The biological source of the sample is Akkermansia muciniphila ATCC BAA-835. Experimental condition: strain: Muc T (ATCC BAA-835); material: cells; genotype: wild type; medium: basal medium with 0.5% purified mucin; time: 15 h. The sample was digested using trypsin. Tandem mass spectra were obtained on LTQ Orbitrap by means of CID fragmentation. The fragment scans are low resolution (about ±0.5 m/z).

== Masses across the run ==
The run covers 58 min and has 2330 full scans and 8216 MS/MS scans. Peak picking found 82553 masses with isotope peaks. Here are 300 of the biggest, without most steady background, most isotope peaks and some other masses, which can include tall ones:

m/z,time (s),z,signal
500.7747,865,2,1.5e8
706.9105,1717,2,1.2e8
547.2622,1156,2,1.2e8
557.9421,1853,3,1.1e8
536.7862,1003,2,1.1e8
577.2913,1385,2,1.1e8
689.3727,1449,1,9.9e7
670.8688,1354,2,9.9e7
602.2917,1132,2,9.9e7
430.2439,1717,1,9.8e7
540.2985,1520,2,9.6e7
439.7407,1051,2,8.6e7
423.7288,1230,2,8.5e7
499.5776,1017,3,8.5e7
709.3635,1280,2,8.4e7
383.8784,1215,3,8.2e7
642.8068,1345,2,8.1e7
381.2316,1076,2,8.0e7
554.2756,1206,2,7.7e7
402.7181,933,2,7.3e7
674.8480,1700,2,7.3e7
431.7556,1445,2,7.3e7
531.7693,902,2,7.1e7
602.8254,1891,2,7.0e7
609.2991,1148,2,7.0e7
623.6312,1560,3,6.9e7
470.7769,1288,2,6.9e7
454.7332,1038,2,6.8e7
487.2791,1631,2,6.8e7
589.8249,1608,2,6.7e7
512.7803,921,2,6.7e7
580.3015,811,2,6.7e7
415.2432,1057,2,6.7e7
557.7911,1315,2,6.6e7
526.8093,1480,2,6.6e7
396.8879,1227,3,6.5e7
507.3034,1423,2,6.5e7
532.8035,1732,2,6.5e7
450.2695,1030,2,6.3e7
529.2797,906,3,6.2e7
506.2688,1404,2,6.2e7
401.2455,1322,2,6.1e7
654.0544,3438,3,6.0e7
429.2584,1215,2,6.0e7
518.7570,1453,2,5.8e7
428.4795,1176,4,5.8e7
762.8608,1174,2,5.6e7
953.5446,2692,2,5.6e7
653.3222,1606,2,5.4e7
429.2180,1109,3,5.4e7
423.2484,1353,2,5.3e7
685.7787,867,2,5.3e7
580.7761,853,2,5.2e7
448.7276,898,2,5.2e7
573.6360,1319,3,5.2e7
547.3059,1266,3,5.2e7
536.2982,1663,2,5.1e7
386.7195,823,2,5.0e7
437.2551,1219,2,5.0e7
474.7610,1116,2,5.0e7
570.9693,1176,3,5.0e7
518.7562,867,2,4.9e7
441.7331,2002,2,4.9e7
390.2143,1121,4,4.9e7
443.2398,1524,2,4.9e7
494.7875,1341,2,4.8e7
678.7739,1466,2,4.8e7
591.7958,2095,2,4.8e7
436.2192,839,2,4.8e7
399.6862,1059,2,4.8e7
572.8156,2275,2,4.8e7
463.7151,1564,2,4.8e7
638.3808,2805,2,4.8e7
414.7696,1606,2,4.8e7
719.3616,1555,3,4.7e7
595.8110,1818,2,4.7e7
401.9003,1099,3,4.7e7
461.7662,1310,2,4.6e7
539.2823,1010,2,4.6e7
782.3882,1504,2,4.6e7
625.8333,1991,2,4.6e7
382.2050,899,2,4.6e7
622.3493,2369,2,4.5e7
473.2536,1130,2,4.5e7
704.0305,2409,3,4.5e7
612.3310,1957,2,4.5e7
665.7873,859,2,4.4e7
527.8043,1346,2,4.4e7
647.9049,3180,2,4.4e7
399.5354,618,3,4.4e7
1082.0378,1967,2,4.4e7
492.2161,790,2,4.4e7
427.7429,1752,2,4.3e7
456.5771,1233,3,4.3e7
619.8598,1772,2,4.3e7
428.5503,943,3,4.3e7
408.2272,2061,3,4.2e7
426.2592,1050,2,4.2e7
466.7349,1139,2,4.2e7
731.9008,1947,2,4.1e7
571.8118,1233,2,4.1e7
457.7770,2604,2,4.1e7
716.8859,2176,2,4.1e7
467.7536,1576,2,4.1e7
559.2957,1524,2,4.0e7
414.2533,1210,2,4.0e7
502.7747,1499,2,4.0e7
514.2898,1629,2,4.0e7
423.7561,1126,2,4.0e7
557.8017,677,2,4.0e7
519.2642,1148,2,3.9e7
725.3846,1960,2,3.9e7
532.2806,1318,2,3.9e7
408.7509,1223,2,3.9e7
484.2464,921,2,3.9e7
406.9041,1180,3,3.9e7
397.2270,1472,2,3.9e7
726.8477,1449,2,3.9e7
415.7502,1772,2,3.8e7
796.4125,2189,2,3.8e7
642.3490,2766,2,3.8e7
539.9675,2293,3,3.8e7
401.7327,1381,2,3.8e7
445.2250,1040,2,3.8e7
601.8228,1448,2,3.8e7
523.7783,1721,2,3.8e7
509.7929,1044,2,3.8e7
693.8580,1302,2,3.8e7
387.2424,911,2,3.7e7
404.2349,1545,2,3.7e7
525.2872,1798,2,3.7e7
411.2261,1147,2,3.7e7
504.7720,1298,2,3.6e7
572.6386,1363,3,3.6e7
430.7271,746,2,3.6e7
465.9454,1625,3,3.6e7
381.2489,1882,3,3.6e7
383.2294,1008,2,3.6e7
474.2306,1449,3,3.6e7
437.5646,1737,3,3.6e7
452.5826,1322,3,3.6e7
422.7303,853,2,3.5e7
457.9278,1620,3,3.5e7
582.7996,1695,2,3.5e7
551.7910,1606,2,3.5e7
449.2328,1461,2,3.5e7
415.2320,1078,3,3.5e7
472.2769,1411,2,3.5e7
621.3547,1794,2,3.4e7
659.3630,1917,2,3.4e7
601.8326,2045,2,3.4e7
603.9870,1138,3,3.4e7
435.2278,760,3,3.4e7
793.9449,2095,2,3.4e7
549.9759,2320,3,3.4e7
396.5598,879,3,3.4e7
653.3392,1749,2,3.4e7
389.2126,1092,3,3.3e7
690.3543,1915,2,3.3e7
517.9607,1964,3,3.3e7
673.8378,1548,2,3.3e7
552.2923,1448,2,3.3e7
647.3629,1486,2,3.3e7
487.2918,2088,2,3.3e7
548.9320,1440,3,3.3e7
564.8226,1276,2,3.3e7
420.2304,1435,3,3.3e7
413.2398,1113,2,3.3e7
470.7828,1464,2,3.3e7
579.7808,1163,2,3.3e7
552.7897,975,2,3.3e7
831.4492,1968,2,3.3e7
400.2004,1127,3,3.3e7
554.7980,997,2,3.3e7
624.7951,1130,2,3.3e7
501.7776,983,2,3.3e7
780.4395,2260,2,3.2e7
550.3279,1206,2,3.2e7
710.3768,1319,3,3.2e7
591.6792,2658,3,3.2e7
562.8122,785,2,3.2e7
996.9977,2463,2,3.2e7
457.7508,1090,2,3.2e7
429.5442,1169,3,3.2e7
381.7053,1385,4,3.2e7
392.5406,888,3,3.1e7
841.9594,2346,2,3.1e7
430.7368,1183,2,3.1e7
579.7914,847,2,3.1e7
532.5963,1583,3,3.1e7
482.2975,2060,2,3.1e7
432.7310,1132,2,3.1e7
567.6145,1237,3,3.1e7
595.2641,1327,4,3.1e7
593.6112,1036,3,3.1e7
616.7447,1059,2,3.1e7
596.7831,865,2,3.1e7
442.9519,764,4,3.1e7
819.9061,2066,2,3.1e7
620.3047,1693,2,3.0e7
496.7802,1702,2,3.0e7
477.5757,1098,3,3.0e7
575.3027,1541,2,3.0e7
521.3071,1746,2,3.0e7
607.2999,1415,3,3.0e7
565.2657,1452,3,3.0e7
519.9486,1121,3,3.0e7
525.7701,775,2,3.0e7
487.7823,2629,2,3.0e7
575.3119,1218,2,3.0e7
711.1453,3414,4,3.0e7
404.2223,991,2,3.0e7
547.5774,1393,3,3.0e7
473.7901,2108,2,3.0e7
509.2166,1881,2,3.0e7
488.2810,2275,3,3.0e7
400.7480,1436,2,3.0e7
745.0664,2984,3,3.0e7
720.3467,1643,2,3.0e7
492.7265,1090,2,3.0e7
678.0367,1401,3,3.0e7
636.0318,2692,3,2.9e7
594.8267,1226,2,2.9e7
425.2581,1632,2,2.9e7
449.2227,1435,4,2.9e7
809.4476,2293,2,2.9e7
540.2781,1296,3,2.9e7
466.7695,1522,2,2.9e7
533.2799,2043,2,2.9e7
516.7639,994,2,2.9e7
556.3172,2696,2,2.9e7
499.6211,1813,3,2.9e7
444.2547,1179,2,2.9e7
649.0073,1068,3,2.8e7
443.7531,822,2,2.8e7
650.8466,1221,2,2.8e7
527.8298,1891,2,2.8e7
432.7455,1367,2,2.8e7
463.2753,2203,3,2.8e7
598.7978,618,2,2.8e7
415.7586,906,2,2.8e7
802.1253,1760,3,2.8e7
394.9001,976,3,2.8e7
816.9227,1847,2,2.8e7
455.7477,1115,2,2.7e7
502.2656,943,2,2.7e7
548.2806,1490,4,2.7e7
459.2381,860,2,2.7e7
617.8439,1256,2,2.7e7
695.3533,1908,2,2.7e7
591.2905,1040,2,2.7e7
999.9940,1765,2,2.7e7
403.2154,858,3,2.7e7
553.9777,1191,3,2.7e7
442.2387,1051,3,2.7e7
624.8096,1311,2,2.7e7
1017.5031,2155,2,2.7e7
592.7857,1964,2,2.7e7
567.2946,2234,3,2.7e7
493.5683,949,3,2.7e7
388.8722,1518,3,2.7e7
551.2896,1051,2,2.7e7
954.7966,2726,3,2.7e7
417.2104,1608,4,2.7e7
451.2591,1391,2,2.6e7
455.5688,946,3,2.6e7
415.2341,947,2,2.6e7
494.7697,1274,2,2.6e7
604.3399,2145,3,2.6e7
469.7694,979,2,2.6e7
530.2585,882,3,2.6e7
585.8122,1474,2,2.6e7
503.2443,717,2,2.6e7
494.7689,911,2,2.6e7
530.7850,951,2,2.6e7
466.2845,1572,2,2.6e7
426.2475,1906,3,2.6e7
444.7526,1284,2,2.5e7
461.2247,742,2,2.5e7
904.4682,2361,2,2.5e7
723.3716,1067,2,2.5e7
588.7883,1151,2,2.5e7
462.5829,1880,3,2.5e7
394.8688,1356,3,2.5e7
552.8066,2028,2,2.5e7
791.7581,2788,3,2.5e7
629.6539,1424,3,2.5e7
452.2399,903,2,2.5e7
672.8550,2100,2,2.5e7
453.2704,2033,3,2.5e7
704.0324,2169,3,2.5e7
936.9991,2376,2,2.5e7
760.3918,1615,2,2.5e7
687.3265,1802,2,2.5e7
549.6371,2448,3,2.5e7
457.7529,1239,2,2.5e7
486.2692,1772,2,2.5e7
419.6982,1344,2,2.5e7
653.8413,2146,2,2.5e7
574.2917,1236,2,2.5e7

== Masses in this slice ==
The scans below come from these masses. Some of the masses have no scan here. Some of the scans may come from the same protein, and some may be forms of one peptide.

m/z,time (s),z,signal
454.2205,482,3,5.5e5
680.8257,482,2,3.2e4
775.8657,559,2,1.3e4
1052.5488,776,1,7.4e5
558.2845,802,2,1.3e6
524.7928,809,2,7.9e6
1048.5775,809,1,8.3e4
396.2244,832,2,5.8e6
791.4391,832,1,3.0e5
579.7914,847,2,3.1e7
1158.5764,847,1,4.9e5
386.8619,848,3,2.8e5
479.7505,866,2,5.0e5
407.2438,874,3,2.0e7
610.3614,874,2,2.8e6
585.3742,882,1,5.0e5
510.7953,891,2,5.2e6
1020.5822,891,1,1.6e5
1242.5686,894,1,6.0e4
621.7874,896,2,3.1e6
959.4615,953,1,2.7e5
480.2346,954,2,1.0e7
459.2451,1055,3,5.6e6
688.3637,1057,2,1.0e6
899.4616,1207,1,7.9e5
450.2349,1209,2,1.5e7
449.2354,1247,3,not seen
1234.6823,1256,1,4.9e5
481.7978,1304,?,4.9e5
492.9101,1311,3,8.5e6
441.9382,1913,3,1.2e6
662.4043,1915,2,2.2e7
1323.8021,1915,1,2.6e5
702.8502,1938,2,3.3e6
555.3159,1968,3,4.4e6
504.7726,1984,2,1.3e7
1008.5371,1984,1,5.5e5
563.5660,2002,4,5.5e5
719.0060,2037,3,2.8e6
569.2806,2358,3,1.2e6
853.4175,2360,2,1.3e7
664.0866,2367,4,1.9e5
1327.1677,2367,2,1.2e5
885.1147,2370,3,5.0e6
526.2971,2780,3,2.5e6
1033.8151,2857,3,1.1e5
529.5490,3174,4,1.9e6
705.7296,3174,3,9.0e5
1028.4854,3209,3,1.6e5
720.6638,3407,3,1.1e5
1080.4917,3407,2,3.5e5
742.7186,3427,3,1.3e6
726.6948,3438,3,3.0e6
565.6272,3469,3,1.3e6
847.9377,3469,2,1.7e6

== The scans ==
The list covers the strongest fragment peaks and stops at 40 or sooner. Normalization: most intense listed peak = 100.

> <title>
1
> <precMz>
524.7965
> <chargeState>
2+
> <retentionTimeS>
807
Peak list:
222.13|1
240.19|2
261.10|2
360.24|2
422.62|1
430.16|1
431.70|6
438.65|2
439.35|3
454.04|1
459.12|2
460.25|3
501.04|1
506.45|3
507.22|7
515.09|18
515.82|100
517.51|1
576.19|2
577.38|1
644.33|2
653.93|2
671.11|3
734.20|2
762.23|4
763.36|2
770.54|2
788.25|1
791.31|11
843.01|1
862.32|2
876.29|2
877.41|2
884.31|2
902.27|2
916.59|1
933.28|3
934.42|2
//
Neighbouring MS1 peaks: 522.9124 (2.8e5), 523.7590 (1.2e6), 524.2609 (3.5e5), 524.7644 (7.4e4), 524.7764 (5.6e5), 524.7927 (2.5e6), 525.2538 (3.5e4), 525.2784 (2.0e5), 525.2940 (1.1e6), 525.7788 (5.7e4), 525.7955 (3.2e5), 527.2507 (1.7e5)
Annotation: b2-H2O (240.19); y4 (459.12); y8²⁺ (460.25); prec-H2O²⁺ (515.82); y6 (644.33); b6-H2O (671.11); b7-H2O (770.54); y7 (791.31)
Proposed sequence: EKFNAVVNK (highly likely, 95%)

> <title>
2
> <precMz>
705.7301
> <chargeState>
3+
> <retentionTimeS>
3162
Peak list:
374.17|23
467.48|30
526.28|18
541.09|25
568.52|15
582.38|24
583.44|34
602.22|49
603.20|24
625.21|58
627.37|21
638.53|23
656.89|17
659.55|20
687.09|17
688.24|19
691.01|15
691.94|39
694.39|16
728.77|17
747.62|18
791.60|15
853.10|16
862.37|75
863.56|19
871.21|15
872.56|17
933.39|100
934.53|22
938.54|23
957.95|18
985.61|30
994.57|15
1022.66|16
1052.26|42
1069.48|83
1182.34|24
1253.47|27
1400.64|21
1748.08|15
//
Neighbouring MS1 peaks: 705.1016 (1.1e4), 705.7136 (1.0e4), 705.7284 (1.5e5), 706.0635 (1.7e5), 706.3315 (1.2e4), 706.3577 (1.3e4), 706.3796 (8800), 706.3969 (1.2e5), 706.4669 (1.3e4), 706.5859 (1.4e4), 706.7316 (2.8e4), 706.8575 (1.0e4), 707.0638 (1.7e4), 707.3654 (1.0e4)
Annotation: y3 (374.17); b9-H2O²⁺ (526.28); y5 (602.22); y5 isotope (603.20); b5 (625.21); b11²⁺ (627.37); b17³⁺ (656.89); b12-H2O²⁺ (691.94); y7 (862.37); y7 isotope (863.56); b15²⁺ (871.21); y15²⁺ (872.56); y8 (933.39); y8 isotope (934.53); b9 (1069.48); b10 (1182.34); b11 (1253.47); b12 (1400.64)
Proposed sequence: LEERPIDDTIAFLIDKVK (almost certain, 99%)

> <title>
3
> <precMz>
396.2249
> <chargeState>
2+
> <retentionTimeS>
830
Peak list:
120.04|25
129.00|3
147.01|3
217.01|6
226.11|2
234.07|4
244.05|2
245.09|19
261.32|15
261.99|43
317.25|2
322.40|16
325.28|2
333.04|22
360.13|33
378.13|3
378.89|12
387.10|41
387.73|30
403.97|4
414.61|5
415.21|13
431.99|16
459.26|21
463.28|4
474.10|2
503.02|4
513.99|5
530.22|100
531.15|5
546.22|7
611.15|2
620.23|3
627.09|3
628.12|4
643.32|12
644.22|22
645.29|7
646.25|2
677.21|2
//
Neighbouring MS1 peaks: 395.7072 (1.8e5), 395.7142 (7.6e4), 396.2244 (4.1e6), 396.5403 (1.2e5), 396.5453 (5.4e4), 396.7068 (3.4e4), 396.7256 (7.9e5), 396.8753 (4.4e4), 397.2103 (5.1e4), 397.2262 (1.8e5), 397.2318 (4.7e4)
Annotation: y1-H2O (129.00); y1 (147.01); a2 (234.07); b2-NH3 (245.09); b2 (261.99); b3 (333.04); y3 (360.13); prec-H2O²⁺ (387.10); b4 (431.99); y4 (459.26); y5 (530.22); b5 (531.15); b6-NH3 (628.12); y6 (644.22)
Proposed sequence: FNAVVNK (almost certain, 99%)

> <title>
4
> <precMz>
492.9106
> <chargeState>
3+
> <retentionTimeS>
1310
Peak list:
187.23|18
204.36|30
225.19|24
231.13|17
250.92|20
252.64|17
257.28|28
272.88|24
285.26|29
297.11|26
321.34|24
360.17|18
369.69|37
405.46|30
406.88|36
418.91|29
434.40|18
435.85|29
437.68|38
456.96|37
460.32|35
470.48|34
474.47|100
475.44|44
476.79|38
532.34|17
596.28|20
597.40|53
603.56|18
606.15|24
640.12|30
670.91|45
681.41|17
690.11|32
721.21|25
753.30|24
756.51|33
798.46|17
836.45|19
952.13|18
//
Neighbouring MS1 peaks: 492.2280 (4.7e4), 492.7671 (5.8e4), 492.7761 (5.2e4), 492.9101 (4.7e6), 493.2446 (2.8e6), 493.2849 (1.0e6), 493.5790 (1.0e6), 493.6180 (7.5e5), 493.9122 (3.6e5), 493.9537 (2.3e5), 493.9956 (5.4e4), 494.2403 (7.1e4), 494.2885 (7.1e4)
Annotation: no ion series assigned
Proposed sequence: no reliable match

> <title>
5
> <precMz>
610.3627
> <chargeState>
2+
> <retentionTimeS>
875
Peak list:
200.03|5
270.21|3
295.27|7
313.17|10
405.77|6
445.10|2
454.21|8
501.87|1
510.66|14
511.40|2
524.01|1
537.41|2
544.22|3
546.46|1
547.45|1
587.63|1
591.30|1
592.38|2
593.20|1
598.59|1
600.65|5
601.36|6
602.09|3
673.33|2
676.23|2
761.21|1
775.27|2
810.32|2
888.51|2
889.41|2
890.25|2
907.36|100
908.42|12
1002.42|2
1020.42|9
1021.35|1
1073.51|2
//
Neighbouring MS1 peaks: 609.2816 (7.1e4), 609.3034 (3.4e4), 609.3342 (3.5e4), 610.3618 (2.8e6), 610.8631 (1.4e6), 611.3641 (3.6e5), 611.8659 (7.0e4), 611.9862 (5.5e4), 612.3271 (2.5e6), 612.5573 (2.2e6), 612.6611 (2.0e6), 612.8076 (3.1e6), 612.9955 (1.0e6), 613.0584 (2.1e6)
Annotation: b3-H2O (295.27); b3 (313.17); y7²⁺ (405.77); y8²⁺ (454.21); y9²⁺ (510.66); y5 (544.22); prec-H2O²⁺ (601.36); y6 (673.33); b6 (676.23); b7 (775.27); b8 (888.51); y8 (907.36); y8 isotope (908.42); y9 (1020.42); y9 isotope (1021.35); b10 (1073.51)
Proposed sequence: AKIPHEVLNAK (almost certain, 99%)

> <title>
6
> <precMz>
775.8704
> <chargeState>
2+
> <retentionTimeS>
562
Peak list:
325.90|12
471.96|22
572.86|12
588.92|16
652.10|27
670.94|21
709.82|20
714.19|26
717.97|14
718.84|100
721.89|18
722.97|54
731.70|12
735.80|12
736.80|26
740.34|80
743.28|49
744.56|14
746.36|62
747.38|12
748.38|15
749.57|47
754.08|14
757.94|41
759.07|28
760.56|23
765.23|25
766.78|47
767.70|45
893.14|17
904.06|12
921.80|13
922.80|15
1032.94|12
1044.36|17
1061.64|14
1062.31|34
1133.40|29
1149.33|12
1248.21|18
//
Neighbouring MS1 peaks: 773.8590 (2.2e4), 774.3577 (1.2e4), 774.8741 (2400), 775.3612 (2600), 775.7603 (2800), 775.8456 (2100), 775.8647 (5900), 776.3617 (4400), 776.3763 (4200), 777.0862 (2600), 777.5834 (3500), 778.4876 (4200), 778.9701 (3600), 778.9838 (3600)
Annotation: b5-NH3 (471.96); b6-NH3 (572.86); y13²⁺ (718.84); y6 (746.36); y6 isotope (747.38); prec-H2O²⁺ (766.78); y9-H2O (1044.36); y9 (1062.31); y10 (1133.40); b11 (1149.33); b12 (1248.21)
Proposed sequence: DNGMATSKSEQVQR (more likely than not, 65%)

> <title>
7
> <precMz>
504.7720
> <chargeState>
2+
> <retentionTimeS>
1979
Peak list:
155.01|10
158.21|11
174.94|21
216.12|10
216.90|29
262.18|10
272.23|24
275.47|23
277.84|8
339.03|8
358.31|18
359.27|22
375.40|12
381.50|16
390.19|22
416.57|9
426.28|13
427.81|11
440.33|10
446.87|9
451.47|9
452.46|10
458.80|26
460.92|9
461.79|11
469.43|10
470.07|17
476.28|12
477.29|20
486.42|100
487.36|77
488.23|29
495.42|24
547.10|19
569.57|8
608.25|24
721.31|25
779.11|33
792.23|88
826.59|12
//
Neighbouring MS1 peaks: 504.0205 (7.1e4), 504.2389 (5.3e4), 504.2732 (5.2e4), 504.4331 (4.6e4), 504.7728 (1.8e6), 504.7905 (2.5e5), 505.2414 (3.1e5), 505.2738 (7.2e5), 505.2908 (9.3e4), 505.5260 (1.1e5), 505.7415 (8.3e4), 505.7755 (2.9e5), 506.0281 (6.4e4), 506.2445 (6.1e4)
Annotation: b2 (216.90); y3-NH3 (390.19); b5-H2O (470.07); y5 (608.25); y6 (721.31); y7 (792.23)
Proposed sequence: SEAISNLFK (almost certain, 98%)

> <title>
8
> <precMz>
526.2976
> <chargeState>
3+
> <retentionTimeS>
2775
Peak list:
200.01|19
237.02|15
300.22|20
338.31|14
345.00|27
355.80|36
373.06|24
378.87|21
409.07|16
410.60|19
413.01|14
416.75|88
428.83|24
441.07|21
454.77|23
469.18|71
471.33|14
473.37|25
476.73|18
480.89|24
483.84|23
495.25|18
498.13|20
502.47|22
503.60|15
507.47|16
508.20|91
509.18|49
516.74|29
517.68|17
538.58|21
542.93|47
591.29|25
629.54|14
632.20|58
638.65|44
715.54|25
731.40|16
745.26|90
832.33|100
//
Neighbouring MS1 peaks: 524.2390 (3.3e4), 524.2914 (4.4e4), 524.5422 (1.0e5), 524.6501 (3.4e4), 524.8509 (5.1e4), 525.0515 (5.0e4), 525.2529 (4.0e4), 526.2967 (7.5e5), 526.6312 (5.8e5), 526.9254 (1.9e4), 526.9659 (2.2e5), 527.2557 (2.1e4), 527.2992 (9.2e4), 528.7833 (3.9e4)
Annotation: y8²⁺ (416.75); y9²⁺ (473.37); b5 (632.20); b6 (745.26); y8 (832.33)
Proposed sequence: YLNQILPEAFAAVK (about even, 60%)

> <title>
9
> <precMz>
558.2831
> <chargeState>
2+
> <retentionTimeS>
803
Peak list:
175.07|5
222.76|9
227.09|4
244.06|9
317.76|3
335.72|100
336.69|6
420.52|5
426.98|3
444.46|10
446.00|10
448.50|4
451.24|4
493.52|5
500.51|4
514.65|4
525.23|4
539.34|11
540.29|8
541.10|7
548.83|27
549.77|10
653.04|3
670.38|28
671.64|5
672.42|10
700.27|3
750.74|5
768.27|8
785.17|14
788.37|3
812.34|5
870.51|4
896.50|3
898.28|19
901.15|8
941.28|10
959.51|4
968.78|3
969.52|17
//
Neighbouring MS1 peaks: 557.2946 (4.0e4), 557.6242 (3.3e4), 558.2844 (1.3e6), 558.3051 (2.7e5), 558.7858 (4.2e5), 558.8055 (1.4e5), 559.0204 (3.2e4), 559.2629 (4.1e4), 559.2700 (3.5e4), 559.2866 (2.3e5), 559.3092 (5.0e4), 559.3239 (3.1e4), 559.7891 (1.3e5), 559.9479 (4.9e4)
Annotation: y5²⁺ (335.72); y3 (444.46); b4 (446.00); b5-H2O (525.23); y5 (670.38); b7-NH3 or y6-NH3 (768.27); b7 or y6 (785.17); y7-NH3 (896.50); b8 (941.28)
Proposed sequence: AMQDPELRR (highly likely, 85%)

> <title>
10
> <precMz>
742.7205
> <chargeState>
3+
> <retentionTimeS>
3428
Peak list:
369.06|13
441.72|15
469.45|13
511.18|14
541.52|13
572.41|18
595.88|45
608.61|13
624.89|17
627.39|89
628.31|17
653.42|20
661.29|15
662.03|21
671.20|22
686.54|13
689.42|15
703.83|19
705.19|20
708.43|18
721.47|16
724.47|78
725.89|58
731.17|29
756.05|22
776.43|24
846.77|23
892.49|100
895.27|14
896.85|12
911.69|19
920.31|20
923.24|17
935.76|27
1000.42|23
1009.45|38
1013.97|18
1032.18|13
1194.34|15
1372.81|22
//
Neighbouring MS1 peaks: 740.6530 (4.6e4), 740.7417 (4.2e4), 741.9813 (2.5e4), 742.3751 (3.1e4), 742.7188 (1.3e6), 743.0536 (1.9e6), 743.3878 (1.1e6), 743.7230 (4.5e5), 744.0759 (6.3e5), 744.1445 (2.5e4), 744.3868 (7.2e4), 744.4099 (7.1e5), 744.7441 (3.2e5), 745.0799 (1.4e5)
Annotation: a6 (661.29); b6-H2O (671.20); b6 (689.42); b16²⁺ (920.31); y17²⁺ (1013.97)
Proposed sequence: TVSTWNGFLREEFTIGGRR (about even, 55%)

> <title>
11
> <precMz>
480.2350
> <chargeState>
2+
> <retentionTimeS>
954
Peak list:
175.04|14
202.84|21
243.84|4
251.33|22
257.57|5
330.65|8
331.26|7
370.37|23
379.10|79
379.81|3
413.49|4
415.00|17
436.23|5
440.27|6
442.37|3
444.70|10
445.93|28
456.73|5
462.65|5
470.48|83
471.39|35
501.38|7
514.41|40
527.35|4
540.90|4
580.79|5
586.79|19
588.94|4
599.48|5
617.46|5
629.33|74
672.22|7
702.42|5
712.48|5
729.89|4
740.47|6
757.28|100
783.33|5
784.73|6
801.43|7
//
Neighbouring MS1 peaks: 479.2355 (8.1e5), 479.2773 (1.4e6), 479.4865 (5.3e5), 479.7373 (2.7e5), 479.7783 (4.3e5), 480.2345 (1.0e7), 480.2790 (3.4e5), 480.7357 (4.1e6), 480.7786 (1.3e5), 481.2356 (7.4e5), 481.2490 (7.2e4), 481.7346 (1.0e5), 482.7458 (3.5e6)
Compared with scan 9, the neutral mass is about 156.10 Da lighter. The peaks in common include that scan's b4. Shifted by that mass, divided by the ion's charge: scan 9's y5 to 514.41 (y4 here), y5²⁺ to 257.57 (y4²⁺ here).
Annotation: y1 or a2 (175.04); b2 (202.84); y4²⁺ (257.57); b3 (331.26); y6-H2O²⁺ (370.37); y6²⁺ (379.10); y7²⁺ (444.70); b4 (445.93); y4 (514.41); y5 (629.33); b6 (672.22); y6 (757.28)
Proposed sequence: AMQDPELR (almost certain, 99%)

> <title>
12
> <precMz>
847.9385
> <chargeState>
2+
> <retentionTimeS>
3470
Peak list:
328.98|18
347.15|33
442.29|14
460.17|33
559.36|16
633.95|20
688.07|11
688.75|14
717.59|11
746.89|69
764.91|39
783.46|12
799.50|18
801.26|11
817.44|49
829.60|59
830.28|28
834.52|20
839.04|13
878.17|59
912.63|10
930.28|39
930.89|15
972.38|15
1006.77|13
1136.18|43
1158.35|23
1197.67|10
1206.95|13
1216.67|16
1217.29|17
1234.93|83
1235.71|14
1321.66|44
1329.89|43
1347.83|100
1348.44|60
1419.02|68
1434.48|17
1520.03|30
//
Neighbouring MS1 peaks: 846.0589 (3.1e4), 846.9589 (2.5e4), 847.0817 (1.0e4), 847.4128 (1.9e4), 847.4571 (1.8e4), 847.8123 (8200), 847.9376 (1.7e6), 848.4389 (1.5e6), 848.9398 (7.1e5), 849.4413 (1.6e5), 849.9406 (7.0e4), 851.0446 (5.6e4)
Annotation: y3-H2O (328.98); y3 (347.15); y4 (460.17); y5 (559.36); b5-H2O (633.95); y6 (688.07); y12²⁺ (717.59); b6 (764.91); y13²⁺ (783.46); y7 (817.44); prec-H2O²⁺ (839.04); b7 (878.17); y8 (930.28); b9 (1136.18); y10 (1158.35); b10-H2O (1217.29); y11 (1321.66); b11 (1348.44); y12 (1434.48)
Proposed sequence: EMIYDILEEVIATR (almost certain, 99%)

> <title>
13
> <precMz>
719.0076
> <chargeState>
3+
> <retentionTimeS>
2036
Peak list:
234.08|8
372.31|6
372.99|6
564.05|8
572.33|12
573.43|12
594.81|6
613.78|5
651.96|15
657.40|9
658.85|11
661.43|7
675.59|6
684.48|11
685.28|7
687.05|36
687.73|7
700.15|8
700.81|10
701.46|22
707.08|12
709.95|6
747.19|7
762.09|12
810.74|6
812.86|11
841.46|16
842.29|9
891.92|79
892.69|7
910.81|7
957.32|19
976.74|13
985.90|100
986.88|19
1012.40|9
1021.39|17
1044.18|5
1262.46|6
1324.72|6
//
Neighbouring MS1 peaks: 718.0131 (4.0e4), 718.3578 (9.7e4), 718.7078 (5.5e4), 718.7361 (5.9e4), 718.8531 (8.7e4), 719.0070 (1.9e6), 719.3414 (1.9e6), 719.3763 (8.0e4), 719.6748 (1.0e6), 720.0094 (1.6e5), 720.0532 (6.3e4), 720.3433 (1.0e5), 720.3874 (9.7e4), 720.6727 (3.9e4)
Annotation: b4 (372.99); y18-H2O³⁺ or y18-NH3³⁺ (651.96); y5-H2O (657.40); y14²⁺ (812.86); y15²⁺ (841.46); y16²⁺ (891.92); y17²⁺ (957.32); y18²⁺ (985.90); y19-H2O²⁺ (1012.40); y19²⁺ (1021.39)
Proposed sequence: LAGMTGTAETEAAEFHDIYK (highly likely, 90%)

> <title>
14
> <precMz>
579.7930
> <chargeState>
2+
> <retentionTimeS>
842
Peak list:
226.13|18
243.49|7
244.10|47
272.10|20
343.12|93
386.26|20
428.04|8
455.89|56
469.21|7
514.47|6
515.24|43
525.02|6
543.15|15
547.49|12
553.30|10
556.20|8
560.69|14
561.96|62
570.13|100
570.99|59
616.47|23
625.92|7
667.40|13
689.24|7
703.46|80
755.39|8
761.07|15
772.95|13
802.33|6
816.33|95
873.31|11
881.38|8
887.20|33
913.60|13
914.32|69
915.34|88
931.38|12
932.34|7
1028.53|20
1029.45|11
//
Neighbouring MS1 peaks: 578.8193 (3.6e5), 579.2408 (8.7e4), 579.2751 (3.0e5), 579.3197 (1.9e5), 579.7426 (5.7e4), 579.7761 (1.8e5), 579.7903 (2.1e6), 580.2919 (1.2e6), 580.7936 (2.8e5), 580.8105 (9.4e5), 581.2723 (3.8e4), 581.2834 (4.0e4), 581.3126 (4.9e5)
Annotation: b2-H2O (226.13); b2 (244.10); y2 (272.10); b3 (343.12); y3 (386.26); a4 (428.04); b4 (455.89); y4 (515.24); b5-H2O (525.02); b5 (543.15); y5 (616.47); y6 (703.46); b7-H2O (755.39); y7 (816.33); b8 (887.20); y8 (915.34)
Proposed sequence: NEVLSTENPR (almost certain, 99%)

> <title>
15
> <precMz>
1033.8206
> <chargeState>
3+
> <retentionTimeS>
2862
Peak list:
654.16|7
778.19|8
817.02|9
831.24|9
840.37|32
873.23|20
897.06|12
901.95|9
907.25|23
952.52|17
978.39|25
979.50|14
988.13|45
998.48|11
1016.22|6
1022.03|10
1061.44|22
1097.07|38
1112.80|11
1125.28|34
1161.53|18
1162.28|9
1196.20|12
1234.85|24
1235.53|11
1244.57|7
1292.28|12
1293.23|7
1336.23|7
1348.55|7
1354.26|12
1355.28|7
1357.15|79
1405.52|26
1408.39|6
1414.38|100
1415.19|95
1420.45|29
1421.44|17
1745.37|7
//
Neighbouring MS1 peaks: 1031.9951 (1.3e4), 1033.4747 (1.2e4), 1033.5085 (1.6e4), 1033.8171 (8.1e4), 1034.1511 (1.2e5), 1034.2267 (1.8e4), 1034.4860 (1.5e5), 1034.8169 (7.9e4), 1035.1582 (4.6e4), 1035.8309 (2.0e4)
Annotation: b12²⁺ (654.16); y6 (778.19); b15²⁺ (817.02); y15-H2O²⁺ (831.24); y15²⁺ (840.37); b16²⁺ (873.23); y16²⁺ (897.06); b17²⁺ (901.95); y7 (907.25); b18²⁺ (952.52); y8 (978.39); y8 isotope (979.50); b19²⁺ (988.13); b10 or b20²⁺ (1061.44); b21²⁺ (1097.07); y9 (1125.28); b22²⁺ (1161.53); y10 (1196.20); b23²⁺ (1234.85); b24²⁺ (1292.28); y12 (1354.26); y12 isotope (1355.28); b25²⁺ (1357.15); b26-H2O²⁺ (1405.52); b26²⁺ (1414.38); b13 (1420.45); b13 isotope (1421.44)
Proposed sequence: EVISPGHPEDFVLPDLGTAFAEM(ox)DEDPR (almost certain, 99%)

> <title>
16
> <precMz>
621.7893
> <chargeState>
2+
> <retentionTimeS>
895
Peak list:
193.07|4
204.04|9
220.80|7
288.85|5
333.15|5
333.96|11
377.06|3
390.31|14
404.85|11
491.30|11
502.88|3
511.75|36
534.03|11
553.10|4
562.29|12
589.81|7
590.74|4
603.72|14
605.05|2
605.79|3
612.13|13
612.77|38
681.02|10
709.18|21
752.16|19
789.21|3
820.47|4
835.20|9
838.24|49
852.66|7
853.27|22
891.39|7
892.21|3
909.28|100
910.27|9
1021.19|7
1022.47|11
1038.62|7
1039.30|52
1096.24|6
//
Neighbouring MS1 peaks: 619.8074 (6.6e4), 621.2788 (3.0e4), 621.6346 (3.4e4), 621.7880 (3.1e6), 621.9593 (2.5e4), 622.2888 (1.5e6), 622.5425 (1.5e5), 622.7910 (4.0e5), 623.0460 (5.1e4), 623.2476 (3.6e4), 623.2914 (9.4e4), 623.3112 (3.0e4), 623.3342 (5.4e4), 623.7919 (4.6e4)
Annotation: a2 (193.07); y2 (204.04); b2 (220.80); y3 (333.15); b3 (333.96); a4 (377.06); y4 (390.31); b4 (404.85); y5 (491.30); y10²⁺ (511.75); b5 (534.03); y6 (562.29); prec-H2O²⁺ (612.77); b6 (681.02); y7 (709.18); b7 (752.16); b8-H2O (835.20); y8 (838.24); b8 (853.27); y9-H2O (891.39); y9 (909.28); b10-H2O (1021.19); y10 (1022.47); b10 (1039.30); b11 (1096.24)
Proposed sequence: GYIAEM(ox)ATGEGK (almost certain, 99%)

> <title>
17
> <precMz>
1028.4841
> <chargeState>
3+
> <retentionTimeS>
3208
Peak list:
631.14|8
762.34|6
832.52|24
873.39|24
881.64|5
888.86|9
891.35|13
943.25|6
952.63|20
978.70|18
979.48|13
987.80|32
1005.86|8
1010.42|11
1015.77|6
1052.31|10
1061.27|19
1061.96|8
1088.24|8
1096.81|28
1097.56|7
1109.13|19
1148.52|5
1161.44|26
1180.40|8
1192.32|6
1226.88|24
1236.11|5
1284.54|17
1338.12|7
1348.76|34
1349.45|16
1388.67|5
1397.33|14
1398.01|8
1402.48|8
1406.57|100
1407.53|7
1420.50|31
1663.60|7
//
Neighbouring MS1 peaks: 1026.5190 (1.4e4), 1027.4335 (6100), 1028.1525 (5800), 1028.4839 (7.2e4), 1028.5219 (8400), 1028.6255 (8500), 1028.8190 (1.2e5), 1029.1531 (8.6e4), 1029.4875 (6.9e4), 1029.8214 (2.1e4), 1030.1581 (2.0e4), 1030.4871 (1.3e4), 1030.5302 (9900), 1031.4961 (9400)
Relative to scan 15, the neutral mass is about 16.01 Da lighter. Recurring here: scan 15's b13, b16²⁺, b19²⁺, b21²⁺ and b22²⁺. Shifted by that mass, divided by the ion's charge: scan 15's b23²⁺ to 1226.88, b24²⁺ to 1284.54, b25²⁺ to 1348.76, b26²⁺ to 1406.57, y6 to 762.34.
Annotation: y5 (631.14); y6 (762.34); y15²⁺ (832.52); b16²⁺ (873.39); y16²⁺ (888.86); y7 (891.35); b18-H2O²⁺ (943.25); b18²⁺ or y26³⁺ (952.63); b19²⁺ (987.80); b20-H2O²⁺ (1052.31); b20²⁺ (1061.96); b21²⁺ (1096.81); y9 (1109.13); b22²⁺ (1161.44); y10 (1180.40); b23²⁺ (1226.88); b24²⁺ (1284.54); b25²⁺ (1348.76); b26-H2O²⁺ or b26-NH3²⁺ (1398.01); b13-H2O (1402.48); b26²⁺ (1406.57); b13 (1420.50); y15 (1663.60)
Proposed sequence: EVISPGHPEDFVLPDLGTAFAEMDEDPR (highly likely, 90%)

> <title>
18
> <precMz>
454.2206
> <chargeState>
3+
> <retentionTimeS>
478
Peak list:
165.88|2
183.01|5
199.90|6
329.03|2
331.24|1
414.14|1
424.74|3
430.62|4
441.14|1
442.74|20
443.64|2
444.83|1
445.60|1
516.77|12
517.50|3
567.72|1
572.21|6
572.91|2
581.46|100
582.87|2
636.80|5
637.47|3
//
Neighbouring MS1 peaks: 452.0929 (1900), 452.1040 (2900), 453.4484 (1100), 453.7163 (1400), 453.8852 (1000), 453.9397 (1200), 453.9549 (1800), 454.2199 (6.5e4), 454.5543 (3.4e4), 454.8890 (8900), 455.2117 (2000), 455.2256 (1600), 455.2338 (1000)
Annotation: b2-NH3 (183.01); b2 (199.90); y11³⁺ (430.62); y9²⁺ (516.77); y10²⁺ (581.46)
Proposed sequence: AQEEGRTEEVGR (highly likely, 90%)

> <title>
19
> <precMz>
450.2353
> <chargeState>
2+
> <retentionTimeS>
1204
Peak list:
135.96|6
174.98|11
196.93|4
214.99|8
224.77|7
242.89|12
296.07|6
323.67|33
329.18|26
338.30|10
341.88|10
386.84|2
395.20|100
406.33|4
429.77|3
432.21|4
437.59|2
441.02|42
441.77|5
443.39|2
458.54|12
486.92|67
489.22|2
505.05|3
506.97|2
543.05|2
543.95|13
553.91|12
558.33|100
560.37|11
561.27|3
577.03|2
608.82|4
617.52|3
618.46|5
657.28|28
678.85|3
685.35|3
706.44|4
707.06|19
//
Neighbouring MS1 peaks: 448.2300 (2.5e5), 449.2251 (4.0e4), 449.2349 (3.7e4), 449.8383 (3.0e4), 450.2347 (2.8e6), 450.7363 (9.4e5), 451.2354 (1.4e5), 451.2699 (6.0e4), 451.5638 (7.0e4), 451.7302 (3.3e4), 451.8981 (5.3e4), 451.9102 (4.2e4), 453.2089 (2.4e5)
Annotation: immonium Y (135.96); y1 (174.98); a2 (214.99); b2 (242.89); y5²⁺ (329.18); y2 (338.30); b3 (341.88); y3 (395.20); prec-H2O²⁺ (441.02); b4 (505.05); y4 (558.33); y5 (657.28)
Proposed sequence: EIVYGYR (almost certain, 98%)

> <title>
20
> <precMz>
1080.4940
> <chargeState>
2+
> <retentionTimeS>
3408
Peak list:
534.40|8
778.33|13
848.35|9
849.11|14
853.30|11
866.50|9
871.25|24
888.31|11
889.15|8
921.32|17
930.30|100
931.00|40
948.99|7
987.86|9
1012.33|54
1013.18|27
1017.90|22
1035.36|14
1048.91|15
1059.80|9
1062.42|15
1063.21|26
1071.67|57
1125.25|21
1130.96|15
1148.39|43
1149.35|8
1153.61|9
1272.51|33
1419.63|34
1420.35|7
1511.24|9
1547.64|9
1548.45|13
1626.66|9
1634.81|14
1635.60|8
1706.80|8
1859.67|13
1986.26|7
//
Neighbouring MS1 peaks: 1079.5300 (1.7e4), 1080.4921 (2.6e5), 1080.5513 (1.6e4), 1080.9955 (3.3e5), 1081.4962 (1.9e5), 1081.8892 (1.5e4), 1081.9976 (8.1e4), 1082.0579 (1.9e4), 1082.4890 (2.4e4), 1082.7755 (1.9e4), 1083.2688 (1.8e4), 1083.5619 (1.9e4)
Annotation: y4 (534.40); y6 (778.33); y14²⁺ (853.30); b9-NH3 (871.25); b9 (888.31); b9 isotope (889.15); y16-H2O²⁺ (921.32); y16²⁺ (930.30); y17²⁺ (987.86); y8 (1012.33); y8 isotope (1013.18); b10 (1035.36); prec-H2O²⁺ (1071.67); y9 (1125.25); b11 (1148.39); b11 isotope (1149.35); y10 (1272.51); y11 (1419.63); y12 (1547.64); b15 (1626.66); y13 (1634.81); y16 (1859.67)
Proposed sequence: QGDPGASQFFISFEDDLMR (almost certain, 99%)

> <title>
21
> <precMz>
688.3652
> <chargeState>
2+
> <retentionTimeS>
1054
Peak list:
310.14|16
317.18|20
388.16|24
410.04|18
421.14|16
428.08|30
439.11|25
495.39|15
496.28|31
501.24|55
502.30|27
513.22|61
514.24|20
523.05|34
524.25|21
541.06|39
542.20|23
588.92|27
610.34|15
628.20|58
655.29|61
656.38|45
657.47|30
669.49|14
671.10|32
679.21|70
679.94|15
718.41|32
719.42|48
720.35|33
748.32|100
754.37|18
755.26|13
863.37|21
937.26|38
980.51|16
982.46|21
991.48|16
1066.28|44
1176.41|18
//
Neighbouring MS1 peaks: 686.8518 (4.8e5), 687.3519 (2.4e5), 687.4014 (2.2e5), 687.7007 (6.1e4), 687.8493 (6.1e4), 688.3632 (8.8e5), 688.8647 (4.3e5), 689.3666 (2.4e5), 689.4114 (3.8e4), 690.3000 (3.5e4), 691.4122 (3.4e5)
Annotation: y2 (310.14); y3-H2O (421.14); y3 (439.11); y8²⁺ (496.28); b5 (513.22); b5 isotope (514.24); y10²⁺ (588.92); b6 (628.20); prec-H2O²⁺ (679.21); y6 (748.32); y7 (863.37); y8 (991.48); y10 (1176.41)
Proposed sequence: AQGQKDPLVEYK (almost certain, 99%)

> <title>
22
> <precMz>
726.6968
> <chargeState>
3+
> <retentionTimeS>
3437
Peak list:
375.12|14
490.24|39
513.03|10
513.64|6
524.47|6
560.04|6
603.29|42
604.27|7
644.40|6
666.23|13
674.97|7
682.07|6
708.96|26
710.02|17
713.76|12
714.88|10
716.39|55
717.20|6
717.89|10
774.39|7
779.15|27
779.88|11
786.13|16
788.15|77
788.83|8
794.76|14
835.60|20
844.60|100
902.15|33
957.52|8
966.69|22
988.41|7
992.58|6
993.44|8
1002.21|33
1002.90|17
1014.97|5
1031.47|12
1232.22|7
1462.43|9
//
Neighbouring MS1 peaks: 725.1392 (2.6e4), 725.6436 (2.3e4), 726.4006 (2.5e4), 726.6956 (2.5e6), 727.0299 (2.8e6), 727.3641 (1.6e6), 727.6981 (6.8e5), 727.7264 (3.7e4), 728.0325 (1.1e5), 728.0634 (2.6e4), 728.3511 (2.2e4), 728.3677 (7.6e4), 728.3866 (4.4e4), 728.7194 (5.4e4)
Annotation: y3 (375.12); y4 (490.24); y5 (603.29); y5 isotope (604.27); b12-H2O²⁺ (666.23); y6 (716.39); y6 isotope (717.20); b14-H2O²⁺ or b14-NH3²⁺ (779.88); b14²⁺ (788.15); b15²⁺ (844.60); b16²⁺ or y16-H2O²⁺ (902.15); b17²⁺ (966.69); y17²⁺ (992.58); b18-H2O²⁺ (993.44); b18²⁺ (1002.21); y9 (1031.47)
Proposed sequence: GHYFSIVDEVDSILIDEAR (almost certain, 99%)

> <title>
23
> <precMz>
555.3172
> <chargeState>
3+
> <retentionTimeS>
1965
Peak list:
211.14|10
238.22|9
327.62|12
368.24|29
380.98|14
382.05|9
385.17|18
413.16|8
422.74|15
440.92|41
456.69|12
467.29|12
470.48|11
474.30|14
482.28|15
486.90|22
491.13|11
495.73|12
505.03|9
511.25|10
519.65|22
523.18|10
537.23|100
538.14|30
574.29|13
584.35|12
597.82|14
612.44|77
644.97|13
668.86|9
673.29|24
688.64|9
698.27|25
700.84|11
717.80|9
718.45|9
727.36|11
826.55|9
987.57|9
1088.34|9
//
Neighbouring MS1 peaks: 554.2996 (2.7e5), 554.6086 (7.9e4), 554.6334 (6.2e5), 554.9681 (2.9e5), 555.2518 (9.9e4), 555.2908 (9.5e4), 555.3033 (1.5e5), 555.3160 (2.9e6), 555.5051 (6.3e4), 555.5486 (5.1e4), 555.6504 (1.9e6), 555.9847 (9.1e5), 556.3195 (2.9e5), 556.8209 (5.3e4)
Annotation: b2-H2O (211.14); b9²⁺ (482.28); y10²⁺ (612.44); y11²⁺ (668.86); y12²⁺ (718.45)
Proposed sequence: LDVLPIPTNRPC(cam)IR (about even, 55%)

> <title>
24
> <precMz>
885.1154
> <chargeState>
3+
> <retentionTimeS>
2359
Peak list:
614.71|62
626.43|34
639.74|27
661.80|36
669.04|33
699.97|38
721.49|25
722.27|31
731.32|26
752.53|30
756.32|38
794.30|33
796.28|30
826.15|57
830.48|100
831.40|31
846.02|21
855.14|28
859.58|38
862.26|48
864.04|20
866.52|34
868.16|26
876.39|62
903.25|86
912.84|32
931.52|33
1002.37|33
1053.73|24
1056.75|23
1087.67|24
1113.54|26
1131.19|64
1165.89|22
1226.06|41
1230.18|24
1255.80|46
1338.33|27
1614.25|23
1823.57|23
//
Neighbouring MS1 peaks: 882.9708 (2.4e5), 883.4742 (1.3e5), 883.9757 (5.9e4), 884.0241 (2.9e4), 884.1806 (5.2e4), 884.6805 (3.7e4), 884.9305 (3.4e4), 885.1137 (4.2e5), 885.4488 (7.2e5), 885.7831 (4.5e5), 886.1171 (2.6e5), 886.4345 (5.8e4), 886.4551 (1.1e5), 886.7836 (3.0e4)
Annotation: y14²⁺ (699.97); y15²⁺ (756.32); y8 (830.48); y8 isotope (831.40); b16²⁺ (862.26); b17²⁺ (912.84); y9 (931.52); y10 (1002.37); b21-H2O²⁺ (1087.67); y11-H2O (1113.54); b23²⁺ (1226.06); b11 (1255.80)
Proposed sequence: FESLKSEFSSLPAVEATPASIEEGK (highly likely, 90%)

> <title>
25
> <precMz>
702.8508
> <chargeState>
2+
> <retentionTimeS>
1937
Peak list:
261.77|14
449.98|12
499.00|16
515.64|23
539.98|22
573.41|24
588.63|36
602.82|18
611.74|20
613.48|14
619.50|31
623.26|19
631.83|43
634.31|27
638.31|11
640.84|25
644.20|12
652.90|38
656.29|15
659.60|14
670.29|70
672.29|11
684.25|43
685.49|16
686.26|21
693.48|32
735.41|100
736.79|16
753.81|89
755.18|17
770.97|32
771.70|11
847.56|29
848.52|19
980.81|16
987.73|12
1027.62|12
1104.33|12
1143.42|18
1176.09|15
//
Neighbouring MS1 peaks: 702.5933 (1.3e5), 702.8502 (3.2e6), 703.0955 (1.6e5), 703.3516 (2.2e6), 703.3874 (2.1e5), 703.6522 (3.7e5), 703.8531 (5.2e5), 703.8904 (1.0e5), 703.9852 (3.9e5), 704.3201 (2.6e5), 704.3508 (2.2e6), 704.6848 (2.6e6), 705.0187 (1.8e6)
Annotation: y10²⁺ (631.83); y5 (634.31); b6 (670.29); prec-H2O²⁺ (693.48); y6 (735.41); b10 (1143.42)
Proposed sequence: AAWNNITPQFDK (highly likely, 90%)

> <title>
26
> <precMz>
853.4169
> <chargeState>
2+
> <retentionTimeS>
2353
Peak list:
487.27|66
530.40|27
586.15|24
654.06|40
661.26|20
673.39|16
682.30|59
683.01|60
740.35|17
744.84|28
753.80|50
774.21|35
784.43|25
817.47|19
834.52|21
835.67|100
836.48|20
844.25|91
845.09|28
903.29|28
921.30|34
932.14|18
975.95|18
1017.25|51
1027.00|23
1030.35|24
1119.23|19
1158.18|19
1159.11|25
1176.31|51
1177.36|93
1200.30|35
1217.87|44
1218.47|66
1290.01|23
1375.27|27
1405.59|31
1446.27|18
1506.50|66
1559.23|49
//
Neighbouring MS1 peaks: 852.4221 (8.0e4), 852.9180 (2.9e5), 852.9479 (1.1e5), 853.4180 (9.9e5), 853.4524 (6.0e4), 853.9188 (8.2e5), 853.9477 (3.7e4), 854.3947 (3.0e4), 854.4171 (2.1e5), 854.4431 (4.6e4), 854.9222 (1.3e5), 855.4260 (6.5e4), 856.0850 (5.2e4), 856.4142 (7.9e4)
Annotation: y5 (530.40); y6 (661.26); y13-H2O²⁺ (744.84); y13²⁺ (753.80); y7 (774.21); prec-H2O²⁺ (844.25); y8 (903.29); b8 (932.14); y9 (1017.25); b10-H2O (1158.18); b10 (1176.31); y10 (1177.36); b12 (1375.27); y12 (1405.59); b13 (1446.27); y13 (1506.50)
Proposed sequence: AQTDLC(cam)NELMAQALK (almost certain, 99%)

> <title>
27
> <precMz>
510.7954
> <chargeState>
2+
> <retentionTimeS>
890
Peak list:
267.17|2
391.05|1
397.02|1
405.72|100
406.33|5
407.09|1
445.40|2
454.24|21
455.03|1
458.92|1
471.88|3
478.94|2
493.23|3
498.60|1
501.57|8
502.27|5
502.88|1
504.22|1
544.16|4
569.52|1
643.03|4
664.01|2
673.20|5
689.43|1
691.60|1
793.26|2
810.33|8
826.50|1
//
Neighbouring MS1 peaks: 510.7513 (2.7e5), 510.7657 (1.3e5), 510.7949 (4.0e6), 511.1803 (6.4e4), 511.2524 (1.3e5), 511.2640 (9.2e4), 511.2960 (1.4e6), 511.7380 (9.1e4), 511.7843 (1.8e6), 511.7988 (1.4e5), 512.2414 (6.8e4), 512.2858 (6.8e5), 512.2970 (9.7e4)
Compared with scan 5, this peptide measures about 199.13 Da lighter. Shared peaks include that scan's y5, y6, y7²⁺ and y8²⁺.
Annotation: y7²⁺ (405.72); y8²⁺ (454.24); prec-H2O²⁺ (501.57); y5 (544.16); y6 (673.20); y7 (810.33)
Proposed sequence: IPHEVLNAK (almost certain, 99%)

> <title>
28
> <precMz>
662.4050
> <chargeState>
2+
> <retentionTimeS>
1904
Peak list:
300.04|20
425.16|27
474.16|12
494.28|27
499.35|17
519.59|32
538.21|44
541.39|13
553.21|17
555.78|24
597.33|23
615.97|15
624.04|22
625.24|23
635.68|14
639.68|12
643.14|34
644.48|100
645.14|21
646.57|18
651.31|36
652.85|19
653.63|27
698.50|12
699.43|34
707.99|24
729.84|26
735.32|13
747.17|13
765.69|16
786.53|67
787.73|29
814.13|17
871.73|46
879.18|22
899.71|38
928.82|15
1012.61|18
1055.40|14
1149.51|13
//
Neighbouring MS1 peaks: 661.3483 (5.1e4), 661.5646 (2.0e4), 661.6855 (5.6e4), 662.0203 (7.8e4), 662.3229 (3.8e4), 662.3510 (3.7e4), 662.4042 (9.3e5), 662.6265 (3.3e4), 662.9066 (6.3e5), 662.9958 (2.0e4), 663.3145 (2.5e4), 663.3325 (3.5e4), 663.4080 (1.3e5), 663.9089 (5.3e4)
Annotation: b4 (425.16); y4 (474.16); b5 (538.21); b6 (625.24); prec-H2O²⁺ (653.63); y7 (699.43); y8 (786.53); y8 isotope (787.73); y9 (899.71); y10 (1012.61); b12 (1149.51)
Proposed sequence: TPLIISGPAVVTR (almost certain, 99%)

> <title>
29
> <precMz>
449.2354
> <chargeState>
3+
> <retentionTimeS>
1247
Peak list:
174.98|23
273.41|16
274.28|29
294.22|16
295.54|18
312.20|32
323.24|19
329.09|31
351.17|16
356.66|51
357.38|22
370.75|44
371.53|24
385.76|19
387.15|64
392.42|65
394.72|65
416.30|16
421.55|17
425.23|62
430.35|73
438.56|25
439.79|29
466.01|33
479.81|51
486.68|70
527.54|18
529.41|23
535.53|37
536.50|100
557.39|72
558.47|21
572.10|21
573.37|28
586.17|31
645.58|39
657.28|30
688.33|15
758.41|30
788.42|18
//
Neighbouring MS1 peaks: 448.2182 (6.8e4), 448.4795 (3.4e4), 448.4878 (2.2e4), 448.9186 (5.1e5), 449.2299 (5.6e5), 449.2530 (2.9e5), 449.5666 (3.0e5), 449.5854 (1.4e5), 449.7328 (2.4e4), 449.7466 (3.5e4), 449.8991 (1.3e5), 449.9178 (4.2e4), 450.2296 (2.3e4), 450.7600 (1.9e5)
Annotation: y1 (174.98); y2-H2O (294.22); y2 (312.20); y5²⁺ (323.24); b5²⁺ (351.17); b3 or y6²⁺ (387.15); y3 (425.23); b4 (573.37); b9²⁺ (586.17); y5 (645.58); b6 (758.41)
Proposed sequence: TREWQGYLHR (highly likely, 90%)

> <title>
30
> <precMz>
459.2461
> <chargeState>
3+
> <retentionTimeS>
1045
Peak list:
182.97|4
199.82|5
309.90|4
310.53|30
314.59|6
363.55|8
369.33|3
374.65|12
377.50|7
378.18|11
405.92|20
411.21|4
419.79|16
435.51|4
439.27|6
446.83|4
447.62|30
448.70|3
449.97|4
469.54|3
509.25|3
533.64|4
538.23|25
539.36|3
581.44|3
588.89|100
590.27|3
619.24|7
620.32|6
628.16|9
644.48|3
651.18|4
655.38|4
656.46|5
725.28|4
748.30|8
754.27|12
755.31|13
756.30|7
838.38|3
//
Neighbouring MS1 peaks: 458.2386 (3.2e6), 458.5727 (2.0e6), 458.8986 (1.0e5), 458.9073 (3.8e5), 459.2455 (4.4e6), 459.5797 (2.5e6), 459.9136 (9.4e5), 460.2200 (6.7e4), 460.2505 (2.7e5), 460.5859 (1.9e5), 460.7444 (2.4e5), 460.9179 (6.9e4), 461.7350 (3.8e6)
Same neutral mass as scan 21, at another charge and at about the same time. The peaks in common include scan 21's b6, y3, y6 and y10²⁺.
Annotation: b2-NH3 (182.97); b6²⁺ (314.59); y6²⁺ (374.65); b8²⁺ (419.79); y3 (439.27); b10²⁺ (533.64); y4 (538.23); y4 isotope (539.36); y10²⁺ (588.89); b6 (628.16); y5 (651.18); b7 (725.28); y6 (748.30); b8 (838.38)
Proposed sequence: AQGQKDPLVEYK (almost certain, 99%)

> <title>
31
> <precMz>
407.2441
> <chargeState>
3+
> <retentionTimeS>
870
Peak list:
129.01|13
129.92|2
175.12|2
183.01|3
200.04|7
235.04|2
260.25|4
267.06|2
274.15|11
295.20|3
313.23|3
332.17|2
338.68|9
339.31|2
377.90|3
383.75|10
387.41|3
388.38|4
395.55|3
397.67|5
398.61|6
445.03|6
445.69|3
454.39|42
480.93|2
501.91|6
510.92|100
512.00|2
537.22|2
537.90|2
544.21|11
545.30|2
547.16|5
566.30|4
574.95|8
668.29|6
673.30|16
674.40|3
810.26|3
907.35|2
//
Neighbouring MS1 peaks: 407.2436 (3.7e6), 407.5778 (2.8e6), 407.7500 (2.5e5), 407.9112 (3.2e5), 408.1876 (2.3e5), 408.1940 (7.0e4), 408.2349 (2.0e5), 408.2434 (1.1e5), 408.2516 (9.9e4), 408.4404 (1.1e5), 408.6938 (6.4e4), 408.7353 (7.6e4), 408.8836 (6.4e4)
Same neutral mass as scan 5, at another charge and at about the same time. Shared peaks include scan 5's b3, y5, y6, y8, y8²⁺ and y9²⁺.
Annotation: y1-H2O (129.01); b5²⁺ (274.15); b3-H2O (295.20); b3 (313.23); y3 (332.17); b6²⁺ (338.68); y10³⁺ (383.75); b7²⁺ (388.38); y8²⁺ (454.39); y9²⁺ (510.92); b10²⁺ (537.22); y5 (544.21); y5 isotope (545.30); b5 (547.16); y10²⁺ (574.95); y6 (673.30); y6 isotope (674.40); y7 (810.26); y8 (907.35)
Proposed sequence: AKIPHEVLNAK (almost certain, 99%)

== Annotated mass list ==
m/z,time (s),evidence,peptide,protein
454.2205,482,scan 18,AQEEGRTEEVGR,secA
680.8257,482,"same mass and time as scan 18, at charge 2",AQEEGRTEEVGR,secA
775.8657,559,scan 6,DNGMATSKSEQVQR (uncertain),"secA, if the peptide is right"
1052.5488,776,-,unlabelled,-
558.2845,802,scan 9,AMQDPELRR,secA
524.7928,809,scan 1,EKFNAVVNK,secA
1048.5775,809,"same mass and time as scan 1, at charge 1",EKFNAVVNK,secA
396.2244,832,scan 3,FNAVVNK,secA
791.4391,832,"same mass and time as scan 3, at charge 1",FNAVVNK,secA
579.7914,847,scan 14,NEVLSTENPR,secA
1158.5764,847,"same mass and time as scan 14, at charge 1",NEVLSTENPR,secA
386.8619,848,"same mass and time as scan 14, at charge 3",NEVLSTENPR,secA
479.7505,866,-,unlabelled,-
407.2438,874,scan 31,AKIPHEVLNAK,secA
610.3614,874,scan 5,AKIPHEVLNAK,secA
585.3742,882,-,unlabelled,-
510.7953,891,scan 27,IPHEVLNAK,secA
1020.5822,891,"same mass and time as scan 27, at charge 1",IPHEVLNAK,secA
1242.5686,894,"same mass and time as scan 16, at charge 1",GYIAEM(ox)ATGEGK,secA
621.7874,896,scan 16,GYIAEM(ox)ATGEGK,secA
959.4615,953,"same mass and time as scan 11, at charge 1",AMQDPELR,secA
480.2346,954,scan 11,AMQDPELR,secA
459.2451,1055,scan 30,AQGQKDPLVEYK,secA
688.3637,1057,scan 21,AQGQKDPLVEYK,secA
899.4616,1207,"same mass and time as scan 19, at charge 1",EIVYGYR,secA
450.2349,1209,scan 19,EIVYGYR,secA
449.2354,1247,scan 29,TREWQGYLHR,secA
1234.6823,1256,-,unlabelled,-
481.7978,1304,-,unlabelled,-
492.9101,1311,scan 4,unlabelled,-
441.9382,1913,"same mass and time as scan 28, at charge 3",TPLIISGPAVVTR,secA
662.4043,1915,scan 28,TPLIISGPAVVTR,secA
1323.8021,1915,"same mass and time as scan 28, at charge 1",TPLIISGPAVVTR,secA
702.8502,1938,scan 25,AAWNNITPQFDK,secA
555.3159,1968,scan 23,LDVLPIPTNRPC(cam)IR (uncertain),"secA, if the peptide is right"
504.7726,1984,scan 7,SEAISNLFK,secA
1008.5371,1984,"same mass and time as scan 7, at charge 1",SEAISNLFK,secA
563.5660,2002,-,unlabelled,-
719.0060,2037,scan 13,LAGMTGTAETEAAEFHDIYK,secA
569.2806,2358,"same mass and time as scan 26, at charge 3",AQTDLC(cam)NELMAQALK,secA
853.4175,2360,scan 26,AQTDLC(cam)NELMAQALK,secA
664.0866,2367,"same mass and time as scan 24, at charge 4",FESLKSEFSSLPAVEATPASIEEGK,secA
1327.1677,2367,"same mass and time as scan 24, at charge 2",FESLKSEFSSLPAVEATPASIEEGK,secA
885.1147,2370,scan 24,FESLKSEFSSLPAVEATPASIEEGK,secA
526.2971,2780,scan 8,YLNQILPEAFAAVK (uncertain),"secA, if the peptide is right"
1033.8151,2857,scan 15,EVISPGHPEDFVLPDLGTAFAEM(ox)DEDPR,secA
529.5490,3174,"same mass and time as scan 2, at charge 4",LEERPIDDTIAFLIDKVK,secA
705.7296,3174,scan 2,LEERPIDDTIAFLIDKVK,secA
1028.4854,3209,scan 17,EVISPGHPEDFVLPDLGTAFAEMDEDPR,secA
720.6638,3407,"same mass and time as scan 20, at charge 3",QGDPGASQFFISFEDDLMR,secA
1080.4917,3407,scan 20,QGDPGASQFFISFEDDLMR,secA
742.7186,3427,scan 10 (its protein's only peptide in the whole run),TVSTWNGFLREEFTIGGRR (uncertain),"SGNH hydrolase-type esterase domain-containing protein (A0AAP8NN96), if the peptide is right (rests on one peptide)"
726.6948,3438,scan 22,GHYFSIVDEVDSILIDEAR,secA
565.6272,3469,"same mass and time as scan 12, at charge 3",EMIYDILEEVIATR,secA
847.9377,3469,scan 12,EMIYDILEEVIATR,secA

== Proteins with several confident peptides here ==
- Scans 1, 2, 3, 5, 7, 9, 11, 12, 13, 14, 15, 16, 17, 18, 19, 20, 21, 22, 24, 25, 26, 27, 28, 29, 30 and 31: 23 peptides of Protein translocase subunit SecA (secA, B2UPV6). These scans cover residues 47-56, 87-123, 179-190, 285-316, 333-359, 377-385, 429-456, 560-579, 606-614, 645-655, 722-740, 802-832, 869-886, 935-946 and 962-970 of its 1117 residues. Scans 6, 8 and 23 may belong here too.